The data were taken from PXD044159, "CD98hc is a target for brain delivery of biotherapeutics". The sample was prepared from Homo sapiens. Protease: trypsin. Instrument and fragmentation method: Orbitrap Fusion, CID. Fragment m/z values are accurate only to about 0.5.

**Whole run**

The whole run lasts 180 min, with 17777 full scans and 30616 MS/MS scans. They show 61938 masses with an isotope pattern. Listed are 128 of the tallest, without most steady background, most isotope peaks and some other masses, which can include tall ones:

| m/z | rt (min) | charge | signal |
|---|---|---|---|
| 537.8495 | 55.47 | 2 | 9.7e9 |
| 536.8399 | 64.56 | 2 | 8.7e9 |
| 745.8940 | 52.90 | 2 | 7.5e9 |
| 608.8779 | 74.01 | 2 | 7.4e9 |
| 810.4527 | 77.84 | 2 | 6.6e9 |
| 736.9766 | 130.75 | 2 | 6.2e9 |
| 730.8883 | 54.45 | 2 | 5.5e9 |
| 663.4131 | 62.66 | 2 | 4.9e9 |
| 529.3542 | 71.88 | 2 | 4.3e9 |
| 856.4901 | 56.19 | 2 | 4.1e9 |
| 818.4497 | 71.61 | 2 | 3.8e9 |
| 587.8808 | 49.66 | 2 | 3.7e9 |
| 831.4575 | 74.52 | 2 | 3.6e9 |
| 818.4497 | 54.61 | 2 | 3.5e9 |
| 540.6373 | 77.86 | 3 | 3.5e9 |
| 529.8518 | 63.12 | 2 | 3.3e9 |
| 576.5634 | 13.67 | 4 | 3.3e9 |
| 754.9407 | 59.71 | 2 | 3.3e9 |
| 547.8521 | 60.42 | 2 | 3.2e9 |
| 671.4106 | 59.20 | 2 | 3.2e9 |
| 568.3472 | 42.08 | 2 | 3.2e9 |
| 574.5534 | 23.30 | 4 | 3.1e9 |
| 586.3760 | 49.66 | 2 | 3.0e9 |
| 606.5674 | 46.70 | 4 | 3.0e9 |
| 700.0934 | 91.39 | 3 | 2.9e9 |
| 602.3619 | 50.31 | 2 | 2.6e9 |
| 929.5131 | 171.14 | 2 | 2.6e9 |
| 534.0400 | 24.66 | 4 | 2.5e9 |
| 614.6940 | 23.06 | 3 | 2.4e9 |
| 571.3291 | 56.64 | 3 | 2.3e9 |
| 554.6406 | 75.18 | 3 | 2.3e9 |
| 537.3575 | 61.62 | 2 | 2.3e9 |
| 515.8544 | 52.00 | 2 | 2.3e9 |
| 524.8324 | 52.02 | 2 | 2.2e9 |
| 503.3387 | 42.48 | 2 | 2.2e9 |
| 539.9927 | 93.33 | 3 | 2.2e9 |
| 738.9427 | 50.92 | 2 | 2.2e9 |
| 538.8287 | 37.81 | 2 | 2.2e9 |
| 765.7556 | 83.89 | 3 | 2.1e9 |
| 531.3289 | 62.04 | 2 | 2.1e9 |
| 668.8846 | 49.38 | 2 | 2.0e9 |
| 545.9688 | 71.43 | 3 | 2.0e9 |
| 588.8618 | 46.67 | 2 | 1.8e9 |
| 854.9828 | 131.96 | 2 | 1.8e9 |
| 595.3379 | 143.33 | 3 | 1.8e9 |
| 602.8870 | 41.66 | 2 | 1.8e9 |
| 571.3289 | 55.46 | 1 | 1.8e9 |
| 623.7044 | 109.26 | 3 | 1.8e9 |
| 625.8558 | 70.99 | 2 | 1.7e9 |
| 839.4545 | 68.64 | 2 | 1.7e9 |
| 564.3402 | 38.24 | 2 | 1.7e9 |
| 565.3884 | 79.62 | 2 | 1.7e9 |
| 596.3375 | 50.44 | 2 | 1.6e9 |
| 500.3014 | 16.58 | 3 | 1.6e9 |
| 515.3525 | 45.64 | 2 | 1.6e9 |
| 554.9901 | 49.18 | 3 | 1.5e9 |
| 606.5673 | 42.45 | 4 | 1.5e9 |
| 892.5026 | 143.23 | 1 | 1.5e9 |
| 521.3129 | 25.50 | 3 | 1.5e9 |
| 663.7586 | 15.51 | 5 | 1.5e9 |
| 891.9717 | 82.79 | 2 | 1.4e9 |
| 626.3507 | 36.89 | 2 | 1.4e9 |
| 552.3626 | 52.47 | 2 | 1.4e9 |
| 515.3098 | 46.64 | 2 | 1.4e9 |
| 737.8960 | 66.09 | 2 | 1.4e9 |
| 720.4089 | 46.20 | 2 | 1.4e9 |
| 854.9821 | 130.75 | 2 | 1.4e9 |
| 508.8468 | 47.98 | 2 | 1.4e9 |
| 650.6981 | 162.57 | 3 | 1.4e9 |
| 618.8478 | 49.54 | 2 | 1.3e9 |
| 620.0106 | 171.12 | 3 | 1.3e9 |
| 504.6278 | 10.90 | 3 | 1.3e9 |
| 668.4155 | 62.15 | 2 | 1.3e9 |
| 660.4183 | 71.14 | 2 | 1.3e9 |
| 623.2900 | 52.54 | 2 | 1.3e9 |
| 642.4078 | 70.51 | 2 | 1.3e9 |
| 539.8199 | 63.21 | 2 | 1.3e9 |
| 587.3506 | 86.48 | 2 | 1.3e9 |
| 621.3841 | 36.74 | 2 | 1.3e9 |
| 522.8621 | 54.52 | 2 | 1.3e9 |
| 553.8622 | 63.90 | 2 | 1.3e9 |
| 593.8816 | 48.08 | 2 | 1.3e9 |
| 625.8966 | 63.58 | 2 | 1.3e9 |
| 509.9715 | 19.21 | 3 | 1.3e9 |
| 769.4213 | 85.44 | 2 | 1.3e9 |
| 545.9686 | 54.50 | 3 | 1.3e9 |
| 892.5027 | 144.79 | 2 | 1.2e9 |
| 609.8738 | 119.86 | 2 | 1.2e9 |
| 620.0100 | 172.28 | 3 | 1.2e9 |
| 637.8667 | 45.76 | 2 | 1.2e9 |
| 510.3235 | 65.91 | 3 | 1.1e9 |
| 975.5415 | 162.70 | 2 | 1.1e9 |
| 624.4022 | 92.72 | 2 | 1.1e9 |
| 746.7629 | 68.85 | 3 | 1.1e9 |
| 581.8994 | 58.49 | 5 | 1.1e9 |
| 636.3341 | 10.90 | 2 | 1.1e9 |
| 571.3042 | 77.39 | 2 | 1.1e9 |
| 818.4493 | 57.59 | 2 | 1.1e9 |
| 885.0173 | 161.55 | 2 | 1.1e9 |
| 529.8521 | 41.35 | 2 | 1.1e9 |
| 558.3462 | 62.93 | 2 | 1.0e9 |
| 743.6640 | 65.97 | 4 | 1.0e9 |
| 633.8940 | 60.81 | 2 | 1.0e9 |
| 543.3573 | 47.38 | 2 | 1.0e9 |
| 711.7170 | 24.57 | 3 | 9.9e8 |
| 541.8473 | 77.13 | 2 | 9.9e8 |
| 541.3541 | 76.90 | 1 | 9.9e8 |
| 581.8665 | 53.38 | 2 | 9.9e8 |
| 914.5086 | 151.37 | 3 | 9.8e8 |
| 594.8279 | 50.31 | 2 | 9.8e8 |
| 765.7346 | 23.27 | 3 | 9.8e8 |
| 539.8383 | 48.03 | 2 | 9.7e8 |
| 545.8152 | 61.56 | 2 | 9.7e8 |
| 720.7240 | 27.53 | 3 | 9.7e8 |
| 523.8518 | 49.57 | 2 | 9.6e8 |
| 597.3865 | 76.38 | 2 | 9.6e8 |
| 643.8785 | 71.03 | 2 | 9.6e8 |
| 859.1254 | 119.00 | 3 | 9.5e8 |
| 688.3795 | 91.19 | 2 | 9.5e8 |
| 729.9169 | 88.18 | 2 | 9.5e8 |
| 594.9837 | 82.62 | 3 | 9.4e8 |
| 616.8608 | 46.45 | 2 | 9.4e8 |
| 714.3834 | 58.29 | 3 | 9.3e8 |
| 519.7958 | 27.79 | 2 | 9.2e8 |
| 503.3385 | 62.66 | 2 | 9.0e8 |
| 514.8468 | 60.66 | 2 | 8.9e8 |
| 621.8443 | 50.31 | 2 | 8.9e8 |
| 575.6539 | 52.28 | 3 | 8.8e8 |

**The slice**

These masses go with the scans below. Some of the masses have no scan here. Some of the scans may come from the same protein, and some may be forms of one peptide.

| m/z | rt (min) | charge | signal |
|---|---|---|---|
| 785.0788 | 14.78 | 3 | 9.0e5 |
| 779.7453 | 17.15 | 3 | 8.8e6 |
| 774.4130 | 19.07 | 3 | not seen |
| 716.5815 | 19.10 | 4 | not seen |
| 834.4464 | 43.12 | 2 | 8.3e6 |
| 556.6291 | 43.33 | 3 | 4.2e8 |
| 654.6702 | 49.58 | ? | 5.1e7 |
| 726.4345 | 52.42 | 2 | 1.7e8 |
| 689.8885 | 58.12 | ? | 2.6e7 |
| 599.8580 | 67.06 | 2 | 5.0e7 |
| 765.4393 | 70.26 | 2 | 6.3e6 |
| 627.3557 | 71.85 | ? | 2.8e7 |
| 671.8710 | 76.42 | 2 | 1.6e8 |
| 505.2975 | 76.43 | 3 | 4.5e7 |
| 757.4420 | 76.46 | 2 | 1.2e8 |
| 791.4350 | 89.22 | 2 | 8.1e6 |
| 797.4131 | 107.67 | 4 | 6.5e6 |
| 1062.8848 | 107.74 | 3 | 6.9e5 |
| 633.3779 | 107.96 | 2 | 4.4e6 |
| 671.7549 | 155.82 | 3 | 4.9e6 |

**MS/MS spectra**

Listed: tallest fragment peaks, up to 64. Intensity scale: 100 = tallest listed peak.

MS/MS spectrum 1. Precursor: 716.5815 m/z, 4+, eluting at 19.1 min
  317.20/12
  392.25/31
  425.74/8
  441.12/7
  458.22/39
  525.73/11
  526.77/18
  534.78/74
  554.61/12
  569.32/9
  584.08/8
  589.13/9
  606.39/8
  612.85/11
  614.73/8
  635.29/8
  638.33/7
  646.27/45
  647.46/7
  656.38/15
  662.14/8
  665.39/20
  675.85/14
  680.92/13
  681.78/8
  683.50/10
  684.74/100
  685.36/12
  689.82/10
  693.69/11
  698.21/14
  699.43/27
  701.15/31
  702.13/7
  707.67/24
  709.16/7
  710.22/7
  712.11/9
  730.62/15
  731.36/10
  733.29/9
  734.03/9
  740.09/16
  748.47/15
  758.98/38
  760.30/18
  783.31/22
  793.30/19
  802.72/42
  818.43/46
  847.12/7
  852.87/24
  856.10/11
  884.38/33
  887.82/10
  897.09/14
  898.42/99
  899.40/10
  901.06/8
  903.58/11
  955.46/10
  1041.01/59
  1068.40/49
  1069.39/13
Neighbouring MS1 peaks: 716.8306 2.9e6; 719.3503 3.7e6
Fragment assignments: 458.22 -> y4 | 646.27 -> y6 +GM | 783.31 -> y7 +H | 392.25 -> y7^2+ | 955.46 -> y9 +GD | 1068.40 -> y10 +P[Oxidation] | 534.78 -> y10^2+ | 614.73 -> y11^2+ +C[Carbamidomethyl] | 748.47 -> y14^2+ +PP[Oxidation]G | 793.30 -> y24^3+ | 569.32 -> b10^2+ | 612.85 -> b11^2+ +S | 656.38 -> b12^2+ +S | 684.74 -> b13^2+ +G | 733.29 -> b14^2+ +P | 818.43 -> b16^2+ +P[Oxidation]G | 1041.01 -> b20^2+ | 758.98 -> b22^3+ +HG | 802.72 -> b23^3+ +M | 675.85 -> b13-18^2+ | 898.42 -> y8 or b17^2+ | 712.11 -> prec-18^4+ | 647.46 -> y6 iso1 | 1069.39 -> y10 iso1
Candidate peptides:
1. [TMT6plex]-GSP[Oxidation]GRP[Oxidation]GPP[Oxidation]GSSGPP[Oxidation]GC[Carbamidomethyl]P[Oxidation]GDHGMP[Oxidation]GLR (0.65)

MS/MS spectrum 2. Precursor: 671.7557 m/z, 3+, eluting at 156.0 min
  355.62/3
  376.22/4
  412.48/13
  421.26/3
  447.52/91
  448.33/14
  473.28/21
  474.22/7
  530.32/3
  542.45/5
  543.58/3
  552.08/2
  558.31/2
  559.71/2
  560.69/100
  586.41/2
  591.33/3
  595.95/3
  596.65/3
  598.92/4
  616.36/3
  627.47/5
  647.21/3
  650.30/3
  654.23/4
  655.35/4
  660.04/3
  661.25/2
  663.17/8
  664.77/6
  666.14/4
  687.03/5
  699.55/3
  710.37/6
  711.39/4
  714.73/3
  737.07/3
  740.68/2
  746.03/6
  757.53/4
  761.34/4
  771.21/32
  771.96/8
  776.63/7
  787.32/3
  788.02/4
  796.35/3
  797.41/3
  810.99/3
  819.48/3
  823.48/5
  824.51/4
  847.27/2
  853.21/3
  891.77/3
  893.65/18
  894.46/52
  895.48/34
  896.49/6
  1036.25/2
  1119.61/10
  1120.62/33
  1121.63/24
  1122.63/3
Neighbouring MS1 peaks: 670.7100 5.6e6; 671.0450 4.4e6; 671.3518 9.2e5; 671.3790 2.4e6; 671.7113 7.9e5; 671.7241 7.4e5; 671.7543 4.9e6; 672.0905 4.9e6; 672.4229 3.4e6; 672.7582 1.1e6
Fragment assignments: 376.22 -> y1 +K[TMT6plex] | 473.28 -> y2 +P | 586.41 -> y3 +I | 699.55 -> y4 +L | 893.65 -> y6 +PP | 1119.61 -> y8 +PE | 595.95 -> y9^2+ +A | 771.96 -> y13^2+ | 542.45 -> b4 | 710.37 -> b6 +PA | 823.48 -> b7 +L | 412.48 -> b7^2+ | 894.46 -> b8 +A | 1120.62 -> b10 +PE | 771.21 -> b14^2+ | 819.48 -> b15^2+ +P | 447.52 -> b8^2+ or y6^2+ | 560.69 -> b10^2+ or y8^2+ | 474.22 -> y2 iso1 | 543.58 -> b4 iso1 | 895.48 -> b8 iso1 | 1121.63 -> b10 iso1
Candidate peptides:
1. [TMT6plex]-LAGAPALAPEPPLIPK[TMT6plex] (0.99)

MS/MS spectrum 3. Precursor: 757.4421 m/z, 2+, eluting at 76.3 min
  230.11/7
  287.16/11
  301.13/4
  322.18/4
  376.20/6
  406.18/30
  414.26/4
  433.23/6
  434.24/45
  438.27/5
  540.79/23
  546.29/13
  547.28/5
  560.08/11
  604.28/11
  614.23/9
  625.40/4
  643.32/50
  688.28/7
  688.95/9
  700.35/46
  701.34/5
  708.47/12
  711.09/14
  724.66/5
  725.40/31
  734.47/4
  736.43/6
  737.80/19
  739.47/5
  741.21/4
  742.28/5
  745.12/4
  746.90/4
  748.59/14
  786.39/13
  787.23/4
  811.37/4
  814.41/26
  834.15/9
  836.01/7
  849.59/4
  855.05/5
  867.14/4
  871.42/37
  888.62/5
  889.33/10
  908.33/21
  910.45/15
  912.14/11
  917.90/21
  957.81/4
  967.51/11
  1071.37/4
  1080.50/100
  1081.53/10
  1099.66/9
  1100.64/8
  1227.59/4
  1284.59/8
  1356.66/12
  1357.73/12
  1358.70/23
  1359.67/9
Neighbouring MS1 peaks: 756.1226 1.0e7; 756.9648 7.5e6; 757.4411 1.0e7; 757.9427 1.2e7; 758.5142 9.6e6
Fragment assignments: 376.20 -> y1 +K[TMT6plex] | 433.23 -> y2 +G | 546.29 -> y3 +P[Oxidation] | 643.32 -> y4 +P | 700.35 -> y5 +G | 910.45 -> y7 +PL | 967.51 -> y8 +G | 1080.50 -> y9 +P[Oxidation] | 540.79 -> y9^2+ | 1227.59 -> y10 +F | 614.23 -> y10^2+ | 287.16 -> b1 +[TMT6plex]-G | 434.24 -> b2 +F | 547.28 -> b3 +P[Oxidation] | 604.28 -> b4 +G | 701.34 -> b5 +P | 814.41 -> b6 +L | 871.42 -> b7 +G | 1081.53 -> b9 +PP[Oxidation] | 625.40 -> y4-18 | 406.18 -> a2 | 786.39 -> a6 | 748.59 -> prec-18^2+
Candidate peptides:
1. [TMT6plex]-GFP[Oxidation]GPLGPP[Oxidation]GK[TMT6plex] (0.90)

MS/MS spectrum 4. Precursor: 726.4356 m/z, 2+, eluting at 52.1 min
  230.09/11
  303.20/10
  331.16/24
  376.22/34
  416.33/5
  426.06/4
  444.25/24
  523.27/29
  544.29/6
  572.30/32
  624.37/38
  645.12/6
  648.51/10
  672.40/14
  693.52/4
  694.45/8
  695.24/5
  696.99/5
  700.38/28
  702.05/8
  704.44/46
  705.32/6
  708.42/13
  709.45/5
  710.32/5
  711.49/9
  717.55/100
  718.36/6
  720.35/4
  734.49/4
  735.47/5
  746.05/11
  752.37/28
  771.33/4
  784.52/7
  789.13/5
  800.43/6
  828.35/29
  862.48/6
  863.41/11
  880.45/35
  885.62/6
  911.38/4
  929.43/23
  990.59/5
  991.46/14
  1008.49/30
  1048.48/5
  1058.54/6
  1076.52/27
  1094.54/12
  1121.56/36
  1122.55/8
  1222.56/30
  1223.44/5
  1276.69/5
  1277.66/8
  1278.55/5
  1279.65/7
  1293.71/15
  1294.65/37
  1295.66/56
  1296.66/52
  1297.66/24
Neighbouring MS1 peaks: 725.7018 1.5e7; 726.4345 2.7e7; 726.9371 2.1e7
Fragment assignments: 376.22 -> y1 +K[TMT6plex] | 523.27 -> y2 +F | 624.37 -> y3 +T | 752.37 -> y4 +Q | 880.45 -> y5 +Q | 1008.49 -> y6 +Q | 1121.56 -> y7 +L | 331.16 -> b1 +[TMT6plex]-T | 444.25 -> b2 +L | 572.30 -> b3 +Q | 700.38 -> b4 +Q | 828.35 -> b5 +Q | 929.43 -> b6 +T | 1076.52 -> b7 +F | 734.49 -> y4-18 | 735.47 -> y4-17 | 862.48 -> y5-18 | 863.41 -> y5-17 | 990.59 -> y6-18 | 991.46 -> y6-17 | 911.38 -> b6-18 | 1058.54 -> b7-18 | 303.20 -> a1 | 416.33 -> a2 | 544.29 -> a3 | 672.40 -> a4 | 800.43 -> a5 | 1048.48 -> a7 | 717.55 -> prec-18^2+ | 1122.55 -> y7 iso1
Candidate peptides:
1. [TMT6plex]-TLQQQTFK[TMT6plex] (0.99)

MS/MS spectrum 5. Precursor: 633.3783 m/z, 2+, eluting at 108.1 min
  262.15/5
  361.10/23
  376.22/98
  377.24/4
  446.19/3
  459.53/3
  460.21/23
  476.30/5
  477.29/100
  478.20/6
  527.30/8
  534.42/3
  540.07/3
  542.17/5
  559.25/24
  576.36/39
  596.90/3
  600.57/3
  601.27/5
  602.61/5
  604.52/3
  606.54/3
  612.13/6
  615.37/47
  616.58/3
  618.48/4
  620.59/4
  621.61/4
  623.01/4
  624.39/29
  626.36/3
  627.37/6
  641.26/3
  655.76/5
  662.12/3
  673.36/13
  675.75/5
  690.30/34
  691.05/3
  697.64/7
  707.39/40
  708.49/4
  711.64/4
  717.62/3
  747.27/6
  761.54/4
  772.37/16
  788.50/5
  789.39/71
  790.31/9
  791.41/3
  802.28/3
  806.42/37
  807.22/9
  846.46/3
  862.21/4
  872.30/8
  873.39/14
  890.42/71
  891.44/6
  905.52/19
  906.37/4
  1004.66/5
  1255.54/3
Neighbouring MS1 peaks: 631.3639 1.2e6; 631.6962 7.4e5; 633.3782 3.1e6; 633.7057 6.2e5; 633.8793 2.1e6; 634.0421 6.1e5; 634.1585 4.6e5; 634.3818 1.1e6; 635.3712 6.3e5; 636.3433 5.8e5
Fragment assignments: 376.22 -> y1 +K[TMT6plex] | 477.29 -> y2 +T | 576.36 -> y3 +V | 707.39 -> y4 +M | 806.42 -> y5 +V | 905.52 -> y6 +V | 1004.66 -> y7 +V | 262.15 -> b2 +NF | 361.10 -> b3 +V | 460.21 -> b4 +V | 559.25 -> b5 +V | 690.30 -> b6 +M | 789.39 -> b7 +V | 890.42 -> b8 +T | 788.50 -> y5-18 | 542.17 -> b5-17 | 673.36 -> b6-17 | 772.37 -> b7-17 | 872.30 -> b8-18 | 873.39 -> b8-17 | 624.39 -> prec-18^2+ | 377.24 -> y1 iso1 | 478.20 -> y2 iso1 | 708.49 -> y4 iso1 | 790.31 -> b7 iso1 | 807.22 -> y5 iso1 | 891.44 -> b8 iso1 | 906.37 -> y6 iso1
Candidate peptides:
1. NFVVVMVTK[TMT6plex] (0.99)

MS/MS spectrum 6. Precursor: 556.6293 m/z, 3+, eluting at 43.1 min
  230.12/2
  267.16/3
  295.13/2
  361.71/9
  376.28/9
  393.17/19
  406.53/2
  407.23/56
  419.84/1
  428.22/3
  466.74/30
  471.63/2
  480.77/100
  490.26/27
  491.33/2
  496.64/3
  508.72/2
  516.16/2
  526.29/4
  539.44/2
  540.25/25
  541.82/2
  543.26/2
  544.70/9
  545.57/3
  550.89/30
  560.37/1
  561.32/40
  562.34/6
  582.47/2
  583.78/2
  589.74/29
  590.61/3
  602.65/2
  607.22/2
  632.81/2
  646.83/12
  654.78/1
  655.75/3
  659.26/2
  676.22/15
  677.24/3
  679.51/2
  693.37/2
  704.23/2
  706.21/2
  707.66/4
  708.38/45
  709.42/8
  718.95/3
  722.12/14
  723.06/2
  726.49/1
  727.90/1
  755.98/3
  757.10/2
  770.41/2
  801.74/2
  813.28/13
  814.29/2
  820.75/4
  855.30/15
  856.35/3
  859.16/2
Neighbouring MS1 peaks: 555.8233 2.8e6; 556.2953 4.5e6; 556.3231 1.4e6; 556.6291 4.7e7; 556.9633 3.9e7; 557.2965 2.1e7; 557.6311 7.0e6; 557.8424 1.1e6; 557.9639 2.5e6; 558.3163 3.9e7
Fragment assignments: 376.28 -> y1 +K[TMT6plex] | 490.26 -> y2 +N | 561.32 -> y3 +A | 708.38 -> y4 +F | 855.30 -> y5 +F | 428.22 -> y5^2+ | 496.64 -> y6^2+ +H | 655.75 -> y9^2+ +GTC[Carbamidomethyl] | 516.16 -> b3 +[TMT6plex]-QGT | 676.22 -> b4 +C[Carbamidomethyl] | 813.28 -> b5 +H | 407.23 -> b5^2+ | 480.77 -> b6^2+ +F | 589.74 -> b8^2+ +FA | 646.83 -> b9^2+ or y9-18^2+ | 550.89 -> prec-18^3+ | 491.33 -> y2 iso1 | 562.34 -> y3 iso1 | 677.24 -> b4 iso1 | 709.42 -> y4 iso1 | 814.29 -> b5 iso1 | 856.35 -> y5 iso1
Candidate peptides:
1. [TMT6plex]-QGTC[Carbamidomethyl]HFFANK[TMT6plex] (0.99)

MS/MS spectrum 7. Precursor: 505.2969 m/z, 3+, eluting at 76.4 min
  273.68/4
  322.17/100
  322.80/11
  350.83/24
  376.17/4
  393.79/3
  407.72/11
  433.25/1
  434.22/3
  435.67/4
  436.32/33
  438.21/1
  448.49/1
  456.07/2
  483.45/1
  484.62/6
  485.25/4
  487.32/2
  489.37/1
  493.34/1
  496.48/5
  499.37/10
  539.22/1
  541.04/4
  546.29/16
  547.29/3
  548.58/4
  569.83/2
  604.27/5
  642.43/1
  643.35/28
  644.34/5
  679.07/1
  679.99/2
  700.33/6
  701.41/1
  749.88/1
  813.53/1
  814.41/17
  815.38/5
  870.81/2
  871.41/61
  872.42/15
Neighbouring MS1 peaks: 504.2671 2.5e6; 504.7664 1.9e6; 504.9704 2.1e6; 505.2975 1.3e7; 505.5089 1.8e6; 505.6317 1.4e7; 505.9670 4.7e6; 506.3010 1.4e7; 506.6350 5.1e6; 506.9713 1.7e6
Same neutral mass as scan 3, at another charge and at about the same time. The peaks in common include that scan's b3, b4, b6, b7, y1, y3, y4 and y5.
Fragment assignments: 376.17 -> y1 +K[TMT6plex] | 546.29 -> y3 +P[Oxidation]G | 273.68 -> y3^2+ | 643.35 -> y4 +P | 322.17 -> y4^2+ | 700.33 -> y5 +G | 350.83 -> y5^2+ | 434.22 -> b2 +[TMT6plex]-GF | 547.29 -> b3 +P[Oxidation] | 604.27 -> b4 +G | 814.41 -> b6 +PL | 871.41 -> b7 +G | 436.32 -> b7^2+ | 569.83 -> b10^2+ +PP[Oxidation]G | 407.72 -> b6^2+ or y6^2+ | 499.37 -> prec-18^3+ | 644.34 -> y4 iso1 | 815.38 -> b6 iso1 | 872.42 -> b7 iso1
Candidate peptides:
1. [TMT6plex]-GFP[Oxidation]GPLGPP[Oxidation]GK[TMT6plex] (0.90)

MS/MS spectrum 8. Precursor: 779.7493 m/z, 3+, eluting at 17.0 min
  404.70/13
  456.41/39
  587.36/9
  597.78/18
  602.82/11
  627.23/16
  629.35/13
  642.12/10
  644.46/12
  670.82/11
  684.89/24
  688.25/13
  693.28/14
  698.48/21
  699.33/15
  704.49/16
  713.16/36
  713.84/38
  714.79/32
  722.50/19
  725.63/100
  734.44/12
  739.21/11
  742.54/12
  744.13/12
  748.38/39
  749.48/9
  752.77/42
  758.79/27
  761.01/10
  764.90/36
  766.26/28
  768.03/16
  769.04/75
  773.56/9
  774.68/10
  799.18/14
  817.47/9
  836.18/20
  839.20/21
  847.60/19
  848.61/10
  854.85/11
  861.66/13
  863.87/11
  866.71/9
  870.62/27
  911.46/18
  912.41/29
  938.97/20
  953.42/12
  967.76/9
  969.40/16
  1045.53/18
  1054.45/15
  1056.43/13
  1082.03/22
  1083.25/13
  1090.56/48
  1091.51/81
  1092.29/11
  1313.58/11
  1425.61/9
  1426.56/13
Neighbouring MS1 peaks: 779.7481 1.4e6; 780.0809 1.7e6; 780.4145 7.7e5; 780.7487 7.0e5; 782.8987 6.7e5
Fragment assignments: 629.35 -> y7 | 912.41 -> y10 +P[Oxidation]P[Oxidation]G | 969.40 -> y11 +G | 1056.43 -> y12 +S | 1313.58 -> y15 +P[Oxidation]GS | 1426.56 -> y16 +P[Oxidation] | 742.54 -> y17^2+ +G | 847.60 -> y19^2+ +PP[Oxidation] | 587.36 -> b1 +[TMT6plex]-K[TMT6plex] | 644.46 -> b2 +G | 911.46 -> b5 +PP[Oxidation]G | 456.41 -> b5^2+ | 597.78 -> b8^2+ +P[Oxidation]P[Oxidation]G | 684.89 -> b10^2+ +SS | 1425.61 -> b11 +G | 938.97 -> b16^2+ | 967.76 -> b17^2+ +G | 1082.03 -> b20^2+ +ATG | 761.01 -> b12-18^2+ | 817.47 -> b13-18^2+ | 713.84 -> y16^2+ or b11^2+ | 799.18 -> y18^2+ or y9
Candidate peptides:
1. [TMT6plex]-K[TMT6plex]GPP[Oxidation]GP[Oxidation]P[Oxidation]GSSGP[Oxidation]P[Oxidation]GPAGATGR (0.60)
2. [TMT6plex]-K[TMT6plex]GP[Oxidation]P[Oxidation]GPP[Oxidation]GSSGP[Oxidation]P[Oxidation]GPAGATGR (0.05)
Same sequence; the site is what is uncertain.

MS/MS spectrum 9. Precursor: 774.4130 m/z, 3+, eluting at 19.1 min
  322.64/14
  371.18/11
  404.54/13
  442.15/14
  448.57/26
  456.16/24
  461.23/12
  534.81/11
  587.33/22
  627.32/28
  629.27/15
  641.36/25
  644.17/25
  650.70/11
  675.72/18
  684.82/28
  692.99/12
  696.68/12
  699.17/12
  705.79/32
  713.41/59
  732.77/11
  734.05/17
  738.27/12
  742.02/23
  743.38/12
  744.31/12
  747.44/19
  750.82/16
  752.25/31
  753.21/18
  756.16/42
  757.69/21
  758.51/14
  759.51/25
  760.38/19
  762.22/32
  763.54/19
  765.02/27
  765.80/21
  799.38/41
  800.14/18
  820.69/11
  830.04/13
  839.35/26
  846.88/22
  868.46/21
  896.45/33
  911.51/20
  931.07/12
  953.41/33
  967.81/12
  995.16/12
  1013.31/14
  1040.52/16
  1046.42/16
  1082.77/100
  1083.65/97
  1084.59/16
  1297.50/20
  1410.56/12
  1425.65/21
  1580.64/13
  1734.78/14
Fragment assignments: 461.23 -> y5 | 629.27 -> y7 +PA | 799.38 -> y9 +P[Oxidation]G | 896.45 -> y10 +P | 448.57 -> y10^2+ | 953.41 -> y11 +G | 1040.52 -> y12 +S | 1297.50 -> y15 +P[Oxidation]GS | 1410.56 -> y16 +P[Oxidation] | 705.79 -> y16^2+ | 1580.64 -> y18 +P[Oxidation]G | 839.35 -> y19^2+ +P | 1734.78 -> y20 +G | 587.33 -> b1 +[TMT6plex]-K[TMT6plex] | 322.64 -> b2^2+ +G | 371.18 -> b3^2+ +P | 911.51 -> b5 +P[Oxidation]G | 456.16 -> b5^2+ | 641.36 -> b9^2+ | 684.82 -> b10^2+ +S | 1425.65 -> b11 +G | 762.22 -> b12^2+ +P | 846.88 -> b14^2+ +P[Oxidation]G | 931.07 -> b16^2+ +PA | 995.16 -> b18^2+ +GA | 627.32 -> b2-17 | 713.41 -> a3 or b11^2+
Candidate peptides:
1. [TMT6plex]-K[TMT6plex]GPP[Oxidation]GP[Oxidation]P[Oxidation]GSSGPP[Oxidation]GPAGATGR (0.70)

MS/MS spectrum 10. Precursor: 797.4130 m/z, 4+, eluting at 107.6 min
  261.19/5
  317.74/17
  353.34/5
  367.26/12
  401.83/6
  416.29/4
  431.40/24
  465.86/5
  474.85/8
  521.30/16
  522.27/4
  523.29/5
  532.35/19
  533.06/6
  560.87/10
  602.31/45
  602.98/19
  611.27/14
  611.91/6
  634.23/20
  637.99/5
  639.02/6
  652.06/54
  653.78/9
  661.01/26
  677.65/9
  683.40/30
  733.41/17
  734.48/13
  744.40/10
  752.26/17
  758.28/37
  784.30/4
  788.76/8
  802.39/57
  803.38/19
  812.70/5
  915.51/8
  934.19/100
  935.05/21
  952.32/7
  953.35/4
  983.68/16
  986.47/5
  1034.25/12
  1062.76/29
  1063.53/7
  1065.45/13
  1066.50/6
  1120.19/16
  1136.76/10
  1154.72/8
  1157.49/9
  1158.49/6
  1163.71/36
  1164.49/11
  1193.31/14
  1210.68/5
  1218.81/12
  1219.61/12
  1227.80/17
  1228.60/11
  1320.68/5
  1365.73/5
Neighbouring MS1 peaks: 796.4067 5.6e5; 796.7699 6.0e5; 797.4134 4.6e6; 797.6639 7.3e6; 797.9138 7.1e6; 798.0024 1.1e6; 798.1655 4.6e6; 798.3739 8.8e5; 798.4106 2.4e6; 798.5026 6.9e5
Fragment assignments: 416.29 -> y3 +QIR | 353.34 -> y6^2+ +SSD | 802.39 -> y7 +P | 401.83 -> y7^2+ | 915.51 -> y8 +I | 986.47 -> y9 +A | 1157.49 -> y11 +GN | 1228.60 -> y12 +A | 1365.73 -> y13 +H | 683.40 -> y13^2+ | 934.19 -> y17^2+ | 983.68 -> y18^2+ +V | 1034.25 -> y19^2+ +T | 1062.76 -> y20^2+ +G | 1120.19 -> y21^2+ +D | 1163.71 -> y22^2+ +S | 1227.80 -> y23^2+ +Q | 521.30 -> b3 +[TMT6plex]-GPH | 261.19 -> b3^2+ | 634.23 -> b4 +L | 317.74 -> b4^2+ | 733.41 -> b5 +V | 367.26 -> b5^2+ | 431.40 -> b6^2+ +Q | 474.85 -> b7^2+ +S | 532.35 -> b8^2+ +D | 560.87 -> b9^2+ +G | 611.27 -> b10^2+ +T | 1320.68 -> b11 +V | 661.01 -> b11^2+ | 653.78 -> b16^3+ | 677.65 -> b17^3+ +A | 1136.76 -> b20^2+ +GNA | 758.28 -> b20^3+ | 1193.31 -> b21^2+ +I | 784.30 -> y7-18 | 602.31 -> b10-18^2+ | 652.06 -> b11-18^2+ | 522.27 -> b3 iso1 | 803.38 -> y7 iso1 | 1158.49 -> y11 iso1
Candidate peptides:
1. [TMT6plex]-GPHLVQSDGTVPFWAHAGNAIPSSDQIR (0.99)

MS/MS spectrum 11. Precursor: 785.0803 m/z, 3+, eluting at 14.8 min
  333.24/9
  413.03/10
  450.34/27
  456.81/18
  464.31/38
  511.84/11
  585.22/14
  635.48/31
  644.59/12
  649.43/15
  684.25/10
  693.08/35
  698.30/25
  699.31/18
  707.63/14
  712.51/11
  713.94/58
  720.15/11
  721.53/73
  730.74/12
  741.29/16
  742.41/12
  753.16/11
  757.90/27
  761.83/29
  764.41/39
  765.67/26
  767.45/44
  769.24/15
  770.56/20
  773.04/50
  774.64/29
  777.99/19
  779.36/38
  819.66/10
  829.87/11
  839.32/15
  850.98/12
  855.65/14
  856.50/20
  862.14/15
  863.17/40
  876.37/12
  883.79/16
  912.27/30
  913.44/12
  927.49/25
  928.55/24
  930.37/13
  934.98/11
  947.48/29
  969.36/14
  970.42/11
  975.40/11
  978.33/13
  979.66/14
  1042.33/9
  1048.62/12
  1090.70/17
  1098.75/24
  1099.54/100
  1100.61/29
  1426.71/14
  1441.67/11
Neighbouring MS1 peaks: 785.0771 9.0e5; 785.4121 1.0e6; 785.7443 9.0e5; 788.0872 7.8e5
Fragment assignments: 333.24 -> y3 +TGR | 912.27 -> y10 | 456.81 -> y10^2+ | 969.36 -> y11 +G | 1426.71 -> y16 | 713.94 -> y16^2+ | 855.65 -> y19^2+ +P[Oxidation]P[Oxidation]G | 883.79 -> y20^2+ +G | 644.59 -> b2 +[TMT6plex]-K[TMT6plex]G | 927.49 -> b5 +P[Oxidation]P[Oxidation]G | 464.31 -> b5^2+ | 649.43 -> b9^2+ | 693.08 -> b10^2+ +S | 1441.67 -> b11 +G | 721.53 -> b11^2+ | 777.99 -> b12^2+ +P[Oxidation] | 863.17 -> b14^2+ +P[Oxidation]G | 947.48 -> b16^2+ +PA | 975.40 -> b17^2+ +G | 712.51 -> b11-18^2+ | 779.36 -> prec-18^3+ | 913.44 -> y10 iso1 | 970.42 -> y11 iso1
Candidate peptides:
1. [TMT6plex]-K[TMT6plex]GP[Oxidation]P[Oxidation]GP[Oxidation]P[Oxidation]GSSGP[Oxidation]P[Oxidation]GPAGATGR (0.65)
2. [TMT6plex]-K[TMT6plex]GP[Oxidation]P[Oxidation]GP[Oxidation]P[Oxidation]GSSGPP[Oxidation]GP[Oxidation]AGATGR (0.05)
Same sequence; the site is what is uncertain.

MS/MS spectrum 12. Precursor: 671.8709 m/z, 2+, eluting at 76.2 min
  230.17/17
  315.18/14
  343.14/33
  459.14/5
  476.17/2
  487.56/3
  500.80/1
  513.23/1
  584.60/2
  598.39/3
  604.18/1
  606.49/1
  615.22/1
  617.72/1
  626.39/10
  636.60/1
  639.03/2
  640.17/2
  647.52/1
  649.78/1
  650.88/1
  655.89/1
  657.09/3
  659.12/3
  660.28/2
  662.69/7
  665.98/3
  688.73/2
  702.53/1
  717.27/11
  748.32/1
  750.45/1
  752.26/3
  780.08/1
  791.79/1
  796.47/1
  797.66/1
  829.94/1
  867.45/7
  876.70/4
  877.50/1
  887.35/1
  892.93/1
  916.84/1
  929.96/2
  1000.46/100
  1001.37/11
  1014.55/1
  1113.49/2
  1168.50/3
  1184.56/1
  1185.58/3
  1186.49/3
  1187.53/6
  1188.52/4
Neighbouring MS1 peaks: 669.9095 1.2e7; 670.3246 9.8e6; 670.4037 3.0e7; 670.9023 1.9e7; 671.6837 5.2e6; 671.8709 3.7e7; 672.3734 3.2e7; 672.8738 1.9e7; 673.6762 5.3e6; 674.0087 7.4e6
Fragment assignments: 717.27 -> y7 | 1000.46 -> y10 +P[Oxidation]GL | 343.14 -> b1 +[TMT6plex]-I | 626.39 -> b4 +P[Oxidation]GL | 796.47 -> b6 +P[Oxidation]G | 867.45 -> b7 +A | 1168.50 -> b10 +P[Oxidation]GM | 459.14 -> y4-17 | 315.18 -> a1 | 598.39 -> a4 | 1001.37 -> y10 iso1
Candidate peptides:
1. [TMT6plex]-IP[Oxidation]GLP[Oxidation]GAP[Oxidation]GMR (0.75)
2. [TMT6plex]-IP[Oxidation]GLP[Oxidation]GAPGM[Oxidation]R (0.10)
Same sequence; the site is what is uncertain.

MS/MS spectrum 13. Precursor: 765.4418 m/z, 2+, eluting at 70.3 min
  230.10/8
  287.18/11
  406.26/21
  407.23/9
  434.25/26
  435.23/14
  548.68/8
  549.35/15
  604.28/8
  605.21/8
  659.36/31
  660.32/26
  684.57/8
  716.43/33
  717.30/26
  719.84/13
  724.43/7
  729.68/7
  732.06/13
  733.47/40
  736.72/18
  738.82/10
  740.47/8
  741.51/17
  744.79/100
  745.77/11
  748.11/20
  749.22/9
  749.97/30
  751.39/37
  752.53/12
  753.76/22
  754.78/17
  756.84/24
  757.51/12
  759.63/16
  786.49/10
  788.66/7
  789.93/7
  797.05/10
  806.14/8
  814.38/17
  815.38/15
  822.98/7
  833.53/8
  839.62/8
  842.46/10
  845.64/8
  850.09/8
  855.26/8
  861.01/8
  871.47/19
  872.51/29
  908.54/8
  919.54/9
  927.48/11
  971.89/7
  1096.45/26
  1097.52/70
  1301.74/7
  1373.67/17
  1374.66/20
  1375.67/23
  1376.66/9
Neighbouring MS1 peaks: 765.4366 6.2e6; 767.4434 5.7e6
Against scan 3, this peptide measures about 16.00 Da heavier. Shared peaks include that scan's b1, b2, b4, b6 and b7. Shifted by that mass, divided by the ion's charge: scan 3's b9 to 1097.52, y4 to 659.36, y5 to 716.43, y9 to 1096.45, y9^2+ to 548.68.
Fragment assignments: 659.36 -> y4 | 716.43 -> y5 +G | 1096.45 -> y9 | 548.68 -> y9^2+ | 287.18 -> b1 +[TMT6plex]-G | 434.25 -> b2 +F | 604.28 -> b4 +P[Oxidation]G | 814.38 -> b6 +PL | 871.47 -> b7 +G | 1097.52 -> b9 +P[Oxidation]P[Oxidation] | 908.54 -> y7-18 | 406.26 -> a2
Candidate peptides:
1. [TMT6plex]-GFP[Oxidation]GPLGP[Oxidation]P[Oxidation]GK[TMT6plex] (0.50)

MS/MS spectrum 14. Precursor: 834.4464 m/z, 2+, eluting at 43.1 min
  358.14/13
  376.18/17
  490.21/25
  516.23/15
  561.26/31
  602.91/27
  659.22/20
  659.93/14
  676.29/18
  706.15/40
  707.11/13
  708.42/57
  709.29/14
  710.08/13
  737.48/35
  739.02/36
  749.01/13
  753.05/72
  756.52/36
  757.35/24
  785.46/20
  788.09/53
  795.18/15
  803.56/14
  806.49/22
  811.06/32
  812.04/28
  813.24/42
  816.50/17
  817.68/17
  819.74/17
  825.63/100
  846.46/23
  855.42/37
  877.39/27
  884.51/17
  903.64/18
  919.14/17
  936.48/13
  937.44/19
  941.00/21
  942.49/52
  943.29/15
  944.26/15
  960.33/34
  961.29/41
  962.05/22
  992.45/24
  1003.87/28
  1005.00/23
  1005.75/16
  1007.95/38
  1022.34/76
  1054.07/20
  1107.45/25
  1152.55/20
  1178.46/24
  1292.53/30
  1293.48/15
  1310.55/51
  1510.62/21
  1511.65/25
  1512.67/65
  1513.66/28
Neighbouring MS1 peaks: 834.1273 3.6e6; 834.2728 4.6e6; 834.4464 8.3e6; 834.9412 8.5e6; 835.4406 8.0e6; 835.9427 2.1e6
Same neutral mass as scan 6, at another charge and at about the same time. Recurring here: scan 6's b3, b4, b5, y1, y2, y3, y4 and y5.
Fragment assignments: 376.18 -> y1 +K[TMT6plex] | 490.21 -> y2 +N | 561.26 -> y3 +A | 708.42 -> y4 +F | 855.42 -> y5 +F | 992.45 -> y6 +H | 1152.55 -> y7 +C[Carbamidomethyl] | 1310.55 -> y9 +GT | 358.14 -> b1 +[TMT6plex]-Q | 516.23 -> b3 +GT | 676.29 -> b4 +C[Carbamidomethyl] | 813.24 -> b5 +H | 960.33 -> b6 +F | 1107.45 -> b7 +F | 1178.46 -> b8 +A | 1292.53 -> b9 +N | 659.22 -> b4-17 | 825.63 -> prec-18^2+ | 709.29 -> y4 iso1 | 1293.48 -> b9 iso1
Candidate peptides:
1. [TMT6plex]-QGTC[Carbamidomethyl]HFFANK[TMT6plex] (0.90)

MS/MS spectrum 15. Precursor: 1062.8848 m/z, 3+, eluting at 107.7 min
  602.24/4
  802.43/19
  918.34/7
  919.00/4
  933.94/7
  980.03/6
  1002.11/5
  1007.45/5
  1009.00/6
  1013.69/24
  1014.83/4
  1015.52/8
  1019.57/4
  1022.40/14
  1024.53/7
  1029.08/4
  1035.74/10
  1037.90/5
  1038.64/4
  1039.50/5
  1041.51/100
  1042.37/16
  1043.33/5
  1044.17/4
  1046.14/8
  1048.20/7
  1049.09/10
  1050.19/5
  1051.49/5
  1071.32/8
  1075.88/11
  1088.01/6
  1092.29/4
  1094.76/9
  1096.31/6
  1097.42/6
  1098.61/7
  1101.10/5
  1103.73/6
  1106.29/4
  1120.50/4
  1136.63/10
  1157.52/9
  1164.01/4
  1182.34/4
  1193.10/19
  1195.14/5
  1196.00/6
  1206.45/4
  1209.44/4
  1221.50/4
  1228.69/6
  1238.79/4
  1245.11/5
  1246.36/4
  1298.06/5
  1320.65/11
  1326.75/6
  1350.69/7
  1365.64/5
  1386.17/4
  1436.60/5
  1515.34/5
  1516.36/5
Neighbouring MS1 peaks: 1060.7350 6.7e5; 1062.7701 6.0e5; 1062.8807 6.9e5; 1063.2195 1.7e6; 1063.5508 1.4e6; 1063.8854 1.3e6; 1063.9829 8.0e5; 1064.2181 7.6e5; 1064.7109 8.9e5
The same neutral mass as scan 10, in a different charge state and at about the same time. The peaks in common include that scan's b11, b20^2+, b21^2+, y7, y11, y12, y13 and y17^2+.
Fragment assignments: 802.43 -> y7 | 1157.52 -> y11 | 1228.69 -> y12 +A | 1365.64 -> y13 +H | 1436.60 -> y14 +A | 933.94 -> y17^2+ +PFW | 1120.50 -> b9 | 1221.50 -> b10 +T | 1320.65 -> b11 +V | 980.03 -> b16^2+ | 1015.52 -> b17^2+ +A | 1101.10 -> b19^2+ +GN | 1136.63 -> b20^2+ +A | 1193.10 -> b21^2+ +I | 1386.17 -> b25^2+
Candidate peptides:
1. [TMT6plex]-GPHLVQSDGTVPFWAHAGNAIPSSDQIR (0.90)

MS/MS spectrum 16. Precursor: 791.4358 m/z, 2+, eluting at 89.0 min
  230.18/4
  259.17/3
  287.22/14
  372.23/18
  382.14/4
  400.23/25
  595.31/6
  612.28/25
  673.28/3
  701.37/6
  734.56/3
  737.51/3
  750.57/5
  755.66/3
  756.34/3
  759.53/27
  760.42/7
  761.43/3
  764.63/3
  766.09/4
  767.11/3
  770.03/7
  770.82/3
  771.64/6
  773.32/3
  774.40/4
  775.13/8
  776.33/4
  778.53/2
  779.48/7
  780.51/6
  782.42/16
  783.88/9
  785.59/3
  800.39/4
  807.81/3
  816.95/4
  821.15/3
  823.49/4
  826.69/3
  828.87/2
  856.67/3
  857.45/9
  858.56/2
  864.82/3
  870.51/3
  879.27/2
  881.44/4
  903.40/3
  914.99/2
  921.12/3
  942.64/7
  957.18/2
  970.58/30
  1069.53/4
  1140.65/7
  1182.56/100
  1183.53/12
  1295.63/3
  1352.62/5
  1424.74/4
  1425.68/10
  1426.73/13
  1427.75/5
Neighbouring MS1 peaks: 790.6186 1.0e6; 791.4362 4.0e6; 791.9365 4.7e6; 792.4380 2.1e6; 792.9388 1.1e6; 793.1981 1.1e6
Fragment assignments: 612.28 -> y6 | 881.44 -> y9 +VGL | 1069.53 -> y11 +GM | 1182.56 -> y12 +P[Oxidation] | 1295.63 -> y13 +I | 287.22 -> b1 +[TMT6plex]-G | 400.23 -> b2 +I | 701.37 -> b5 +P[Oxidation]GM | 800.39 -> b6 +V | 857.45 -> b7 +G | 970.58 -> b8 +L | 1140.65 -> b10 +P[Oxidation]G | 595.31 -> y6-17 | 259.17 -> a1 | 372.23 -> a2 | 782.42 -> y8 or b6-18 | 858.56 -> b7 iso1 | 1183.53 -> y12 iso1
Candidate peptides:
1. [TMT6plex]-GIP[Oxidation]GMVGLP[Oxidation]GPP[Oxidation]GR (0.70)

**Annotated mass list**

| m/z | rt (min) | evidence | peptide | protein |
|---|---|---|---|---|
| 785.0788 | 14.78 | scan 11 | [TMT6plex]-K[TMT6plex]GP[Oxidation]P[Oxidation]GP[Oxidation]P[Oxidation]GSSGP[Oxidation]P[Oxidation]GPAGATGR (uncertain) | COL4A4, if the peptide is right |
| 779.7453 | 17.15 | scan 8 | [TMT6plex]-K[TMT6plex]GPP[Oxidation]GP[Oxidation]P[Oxidation]GSSGP[Oxidation]P[Oxidation]GPAGATGR (uncertain) | COL4A4, if the peptide is right |
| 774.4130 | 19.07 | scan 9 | [TMT6plex]-K[TMT6plex]GPP[Oxidation]GP[Oxidation]P[Oxidation]GSSGPP[Oxidation]GPAGATGR (uncertain) | COL4A4, if the peptide is right |
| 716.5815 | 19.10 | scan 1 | [TMT6plex]-GSP[Oxidation]GRP[Oxidation]GPP[Oxidation]GSSGPP[Oxidation]GC[Carbamidomethyl]P[Oxidation]GDHGMP[Oxidation]GLR (uncertain) | COL4A4, if the peptide is right |
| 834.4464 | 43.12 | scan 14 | [TMT6plex]-QGTC[Carbamidomethyl]HFFANK[TMT6plex] | COL4A4 |
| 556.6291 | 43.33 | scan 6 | [TMT6plex]-QGTC[Carbamidomethyl]HFFANK[TMT6plex] | COL4A4 |
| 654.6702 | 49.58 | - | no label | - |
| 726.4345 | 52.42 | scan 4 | [TMT6plex]-TLQQQTFK[TMT6plex] | RAD23B (or a close relative) |
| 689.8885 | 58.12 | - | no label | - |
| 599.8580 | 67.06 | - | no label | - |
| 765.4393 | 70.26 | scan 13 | [TMT6plex]-GFP[Oxidation]GPLGP[Oxidation]P[Oxidation]GK[TMT6plex] (uncertain) | COL4A4, if the peptide is right |
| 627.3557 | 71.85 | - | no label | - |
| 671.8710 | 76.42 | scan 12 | [TMT6plex]-IP[Oxidation]GLP[Oxidation]GAP[Oxidation]GMR (site uncertain) | COL4A4 |
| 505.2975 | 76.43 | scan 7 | [TMT6plex]-GFP[Oxidation]GPLGPP[Oxidation]GK[TMT6plex] | COL4A4 |
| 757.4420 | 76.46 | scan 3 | [TMT6plex]-GFP[Oxidation]GPLGPP[Oxidation]GK[TMT6plex] | COL4A4 |
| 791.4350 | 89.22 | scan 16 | [TMT6plex]-GIP[Oxidation]GMVGLP[Oxidation]GPP[Oxidation]GR (uncertain) | COL4A4, if the peptide is right |
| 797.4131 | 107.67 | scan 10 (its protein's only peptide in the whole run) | [TMT6plex]-GPHLVQSDGTVPFWAHAGNAIPSSDQIR | LMAN1 (rests on one peptide) |
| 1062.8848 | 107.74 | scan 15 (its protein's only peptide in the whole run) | [TMT6plex]-GPHLVQSDGTVPFWAHAGNAIPSSDQIR | LMAN1 (rests on one peptide) |
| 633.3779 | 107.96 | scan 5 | NFVVVMVTK[TMT6plex] | RAD23B (or a close relative) |
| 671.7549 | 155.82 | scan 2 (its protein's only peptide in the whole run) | [TMT6plex]-LAGAPALAPEPPLIPK[TMT6plex] | WDR81 (rests on one peptide) |

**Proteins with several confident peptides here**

- Scans 3, 6, 7, 12 and 14: 3 peptides of Collagen alpha-4(IV) chain (COL4A4, P53420). These scans cover residues 613-623, 1378-1388 and 1638-1647 of its 1690 residues. Scans 1, 8, 9, 11, 13 and 16 may belong here too.
- Scans 4 and 5: 2 peptides of UV excision repair protein RAD23 homolog B (RAD23B, P54727). These scans cover residues 7-14 and 68-76 of its 409 residues. Each could also come from a close relative.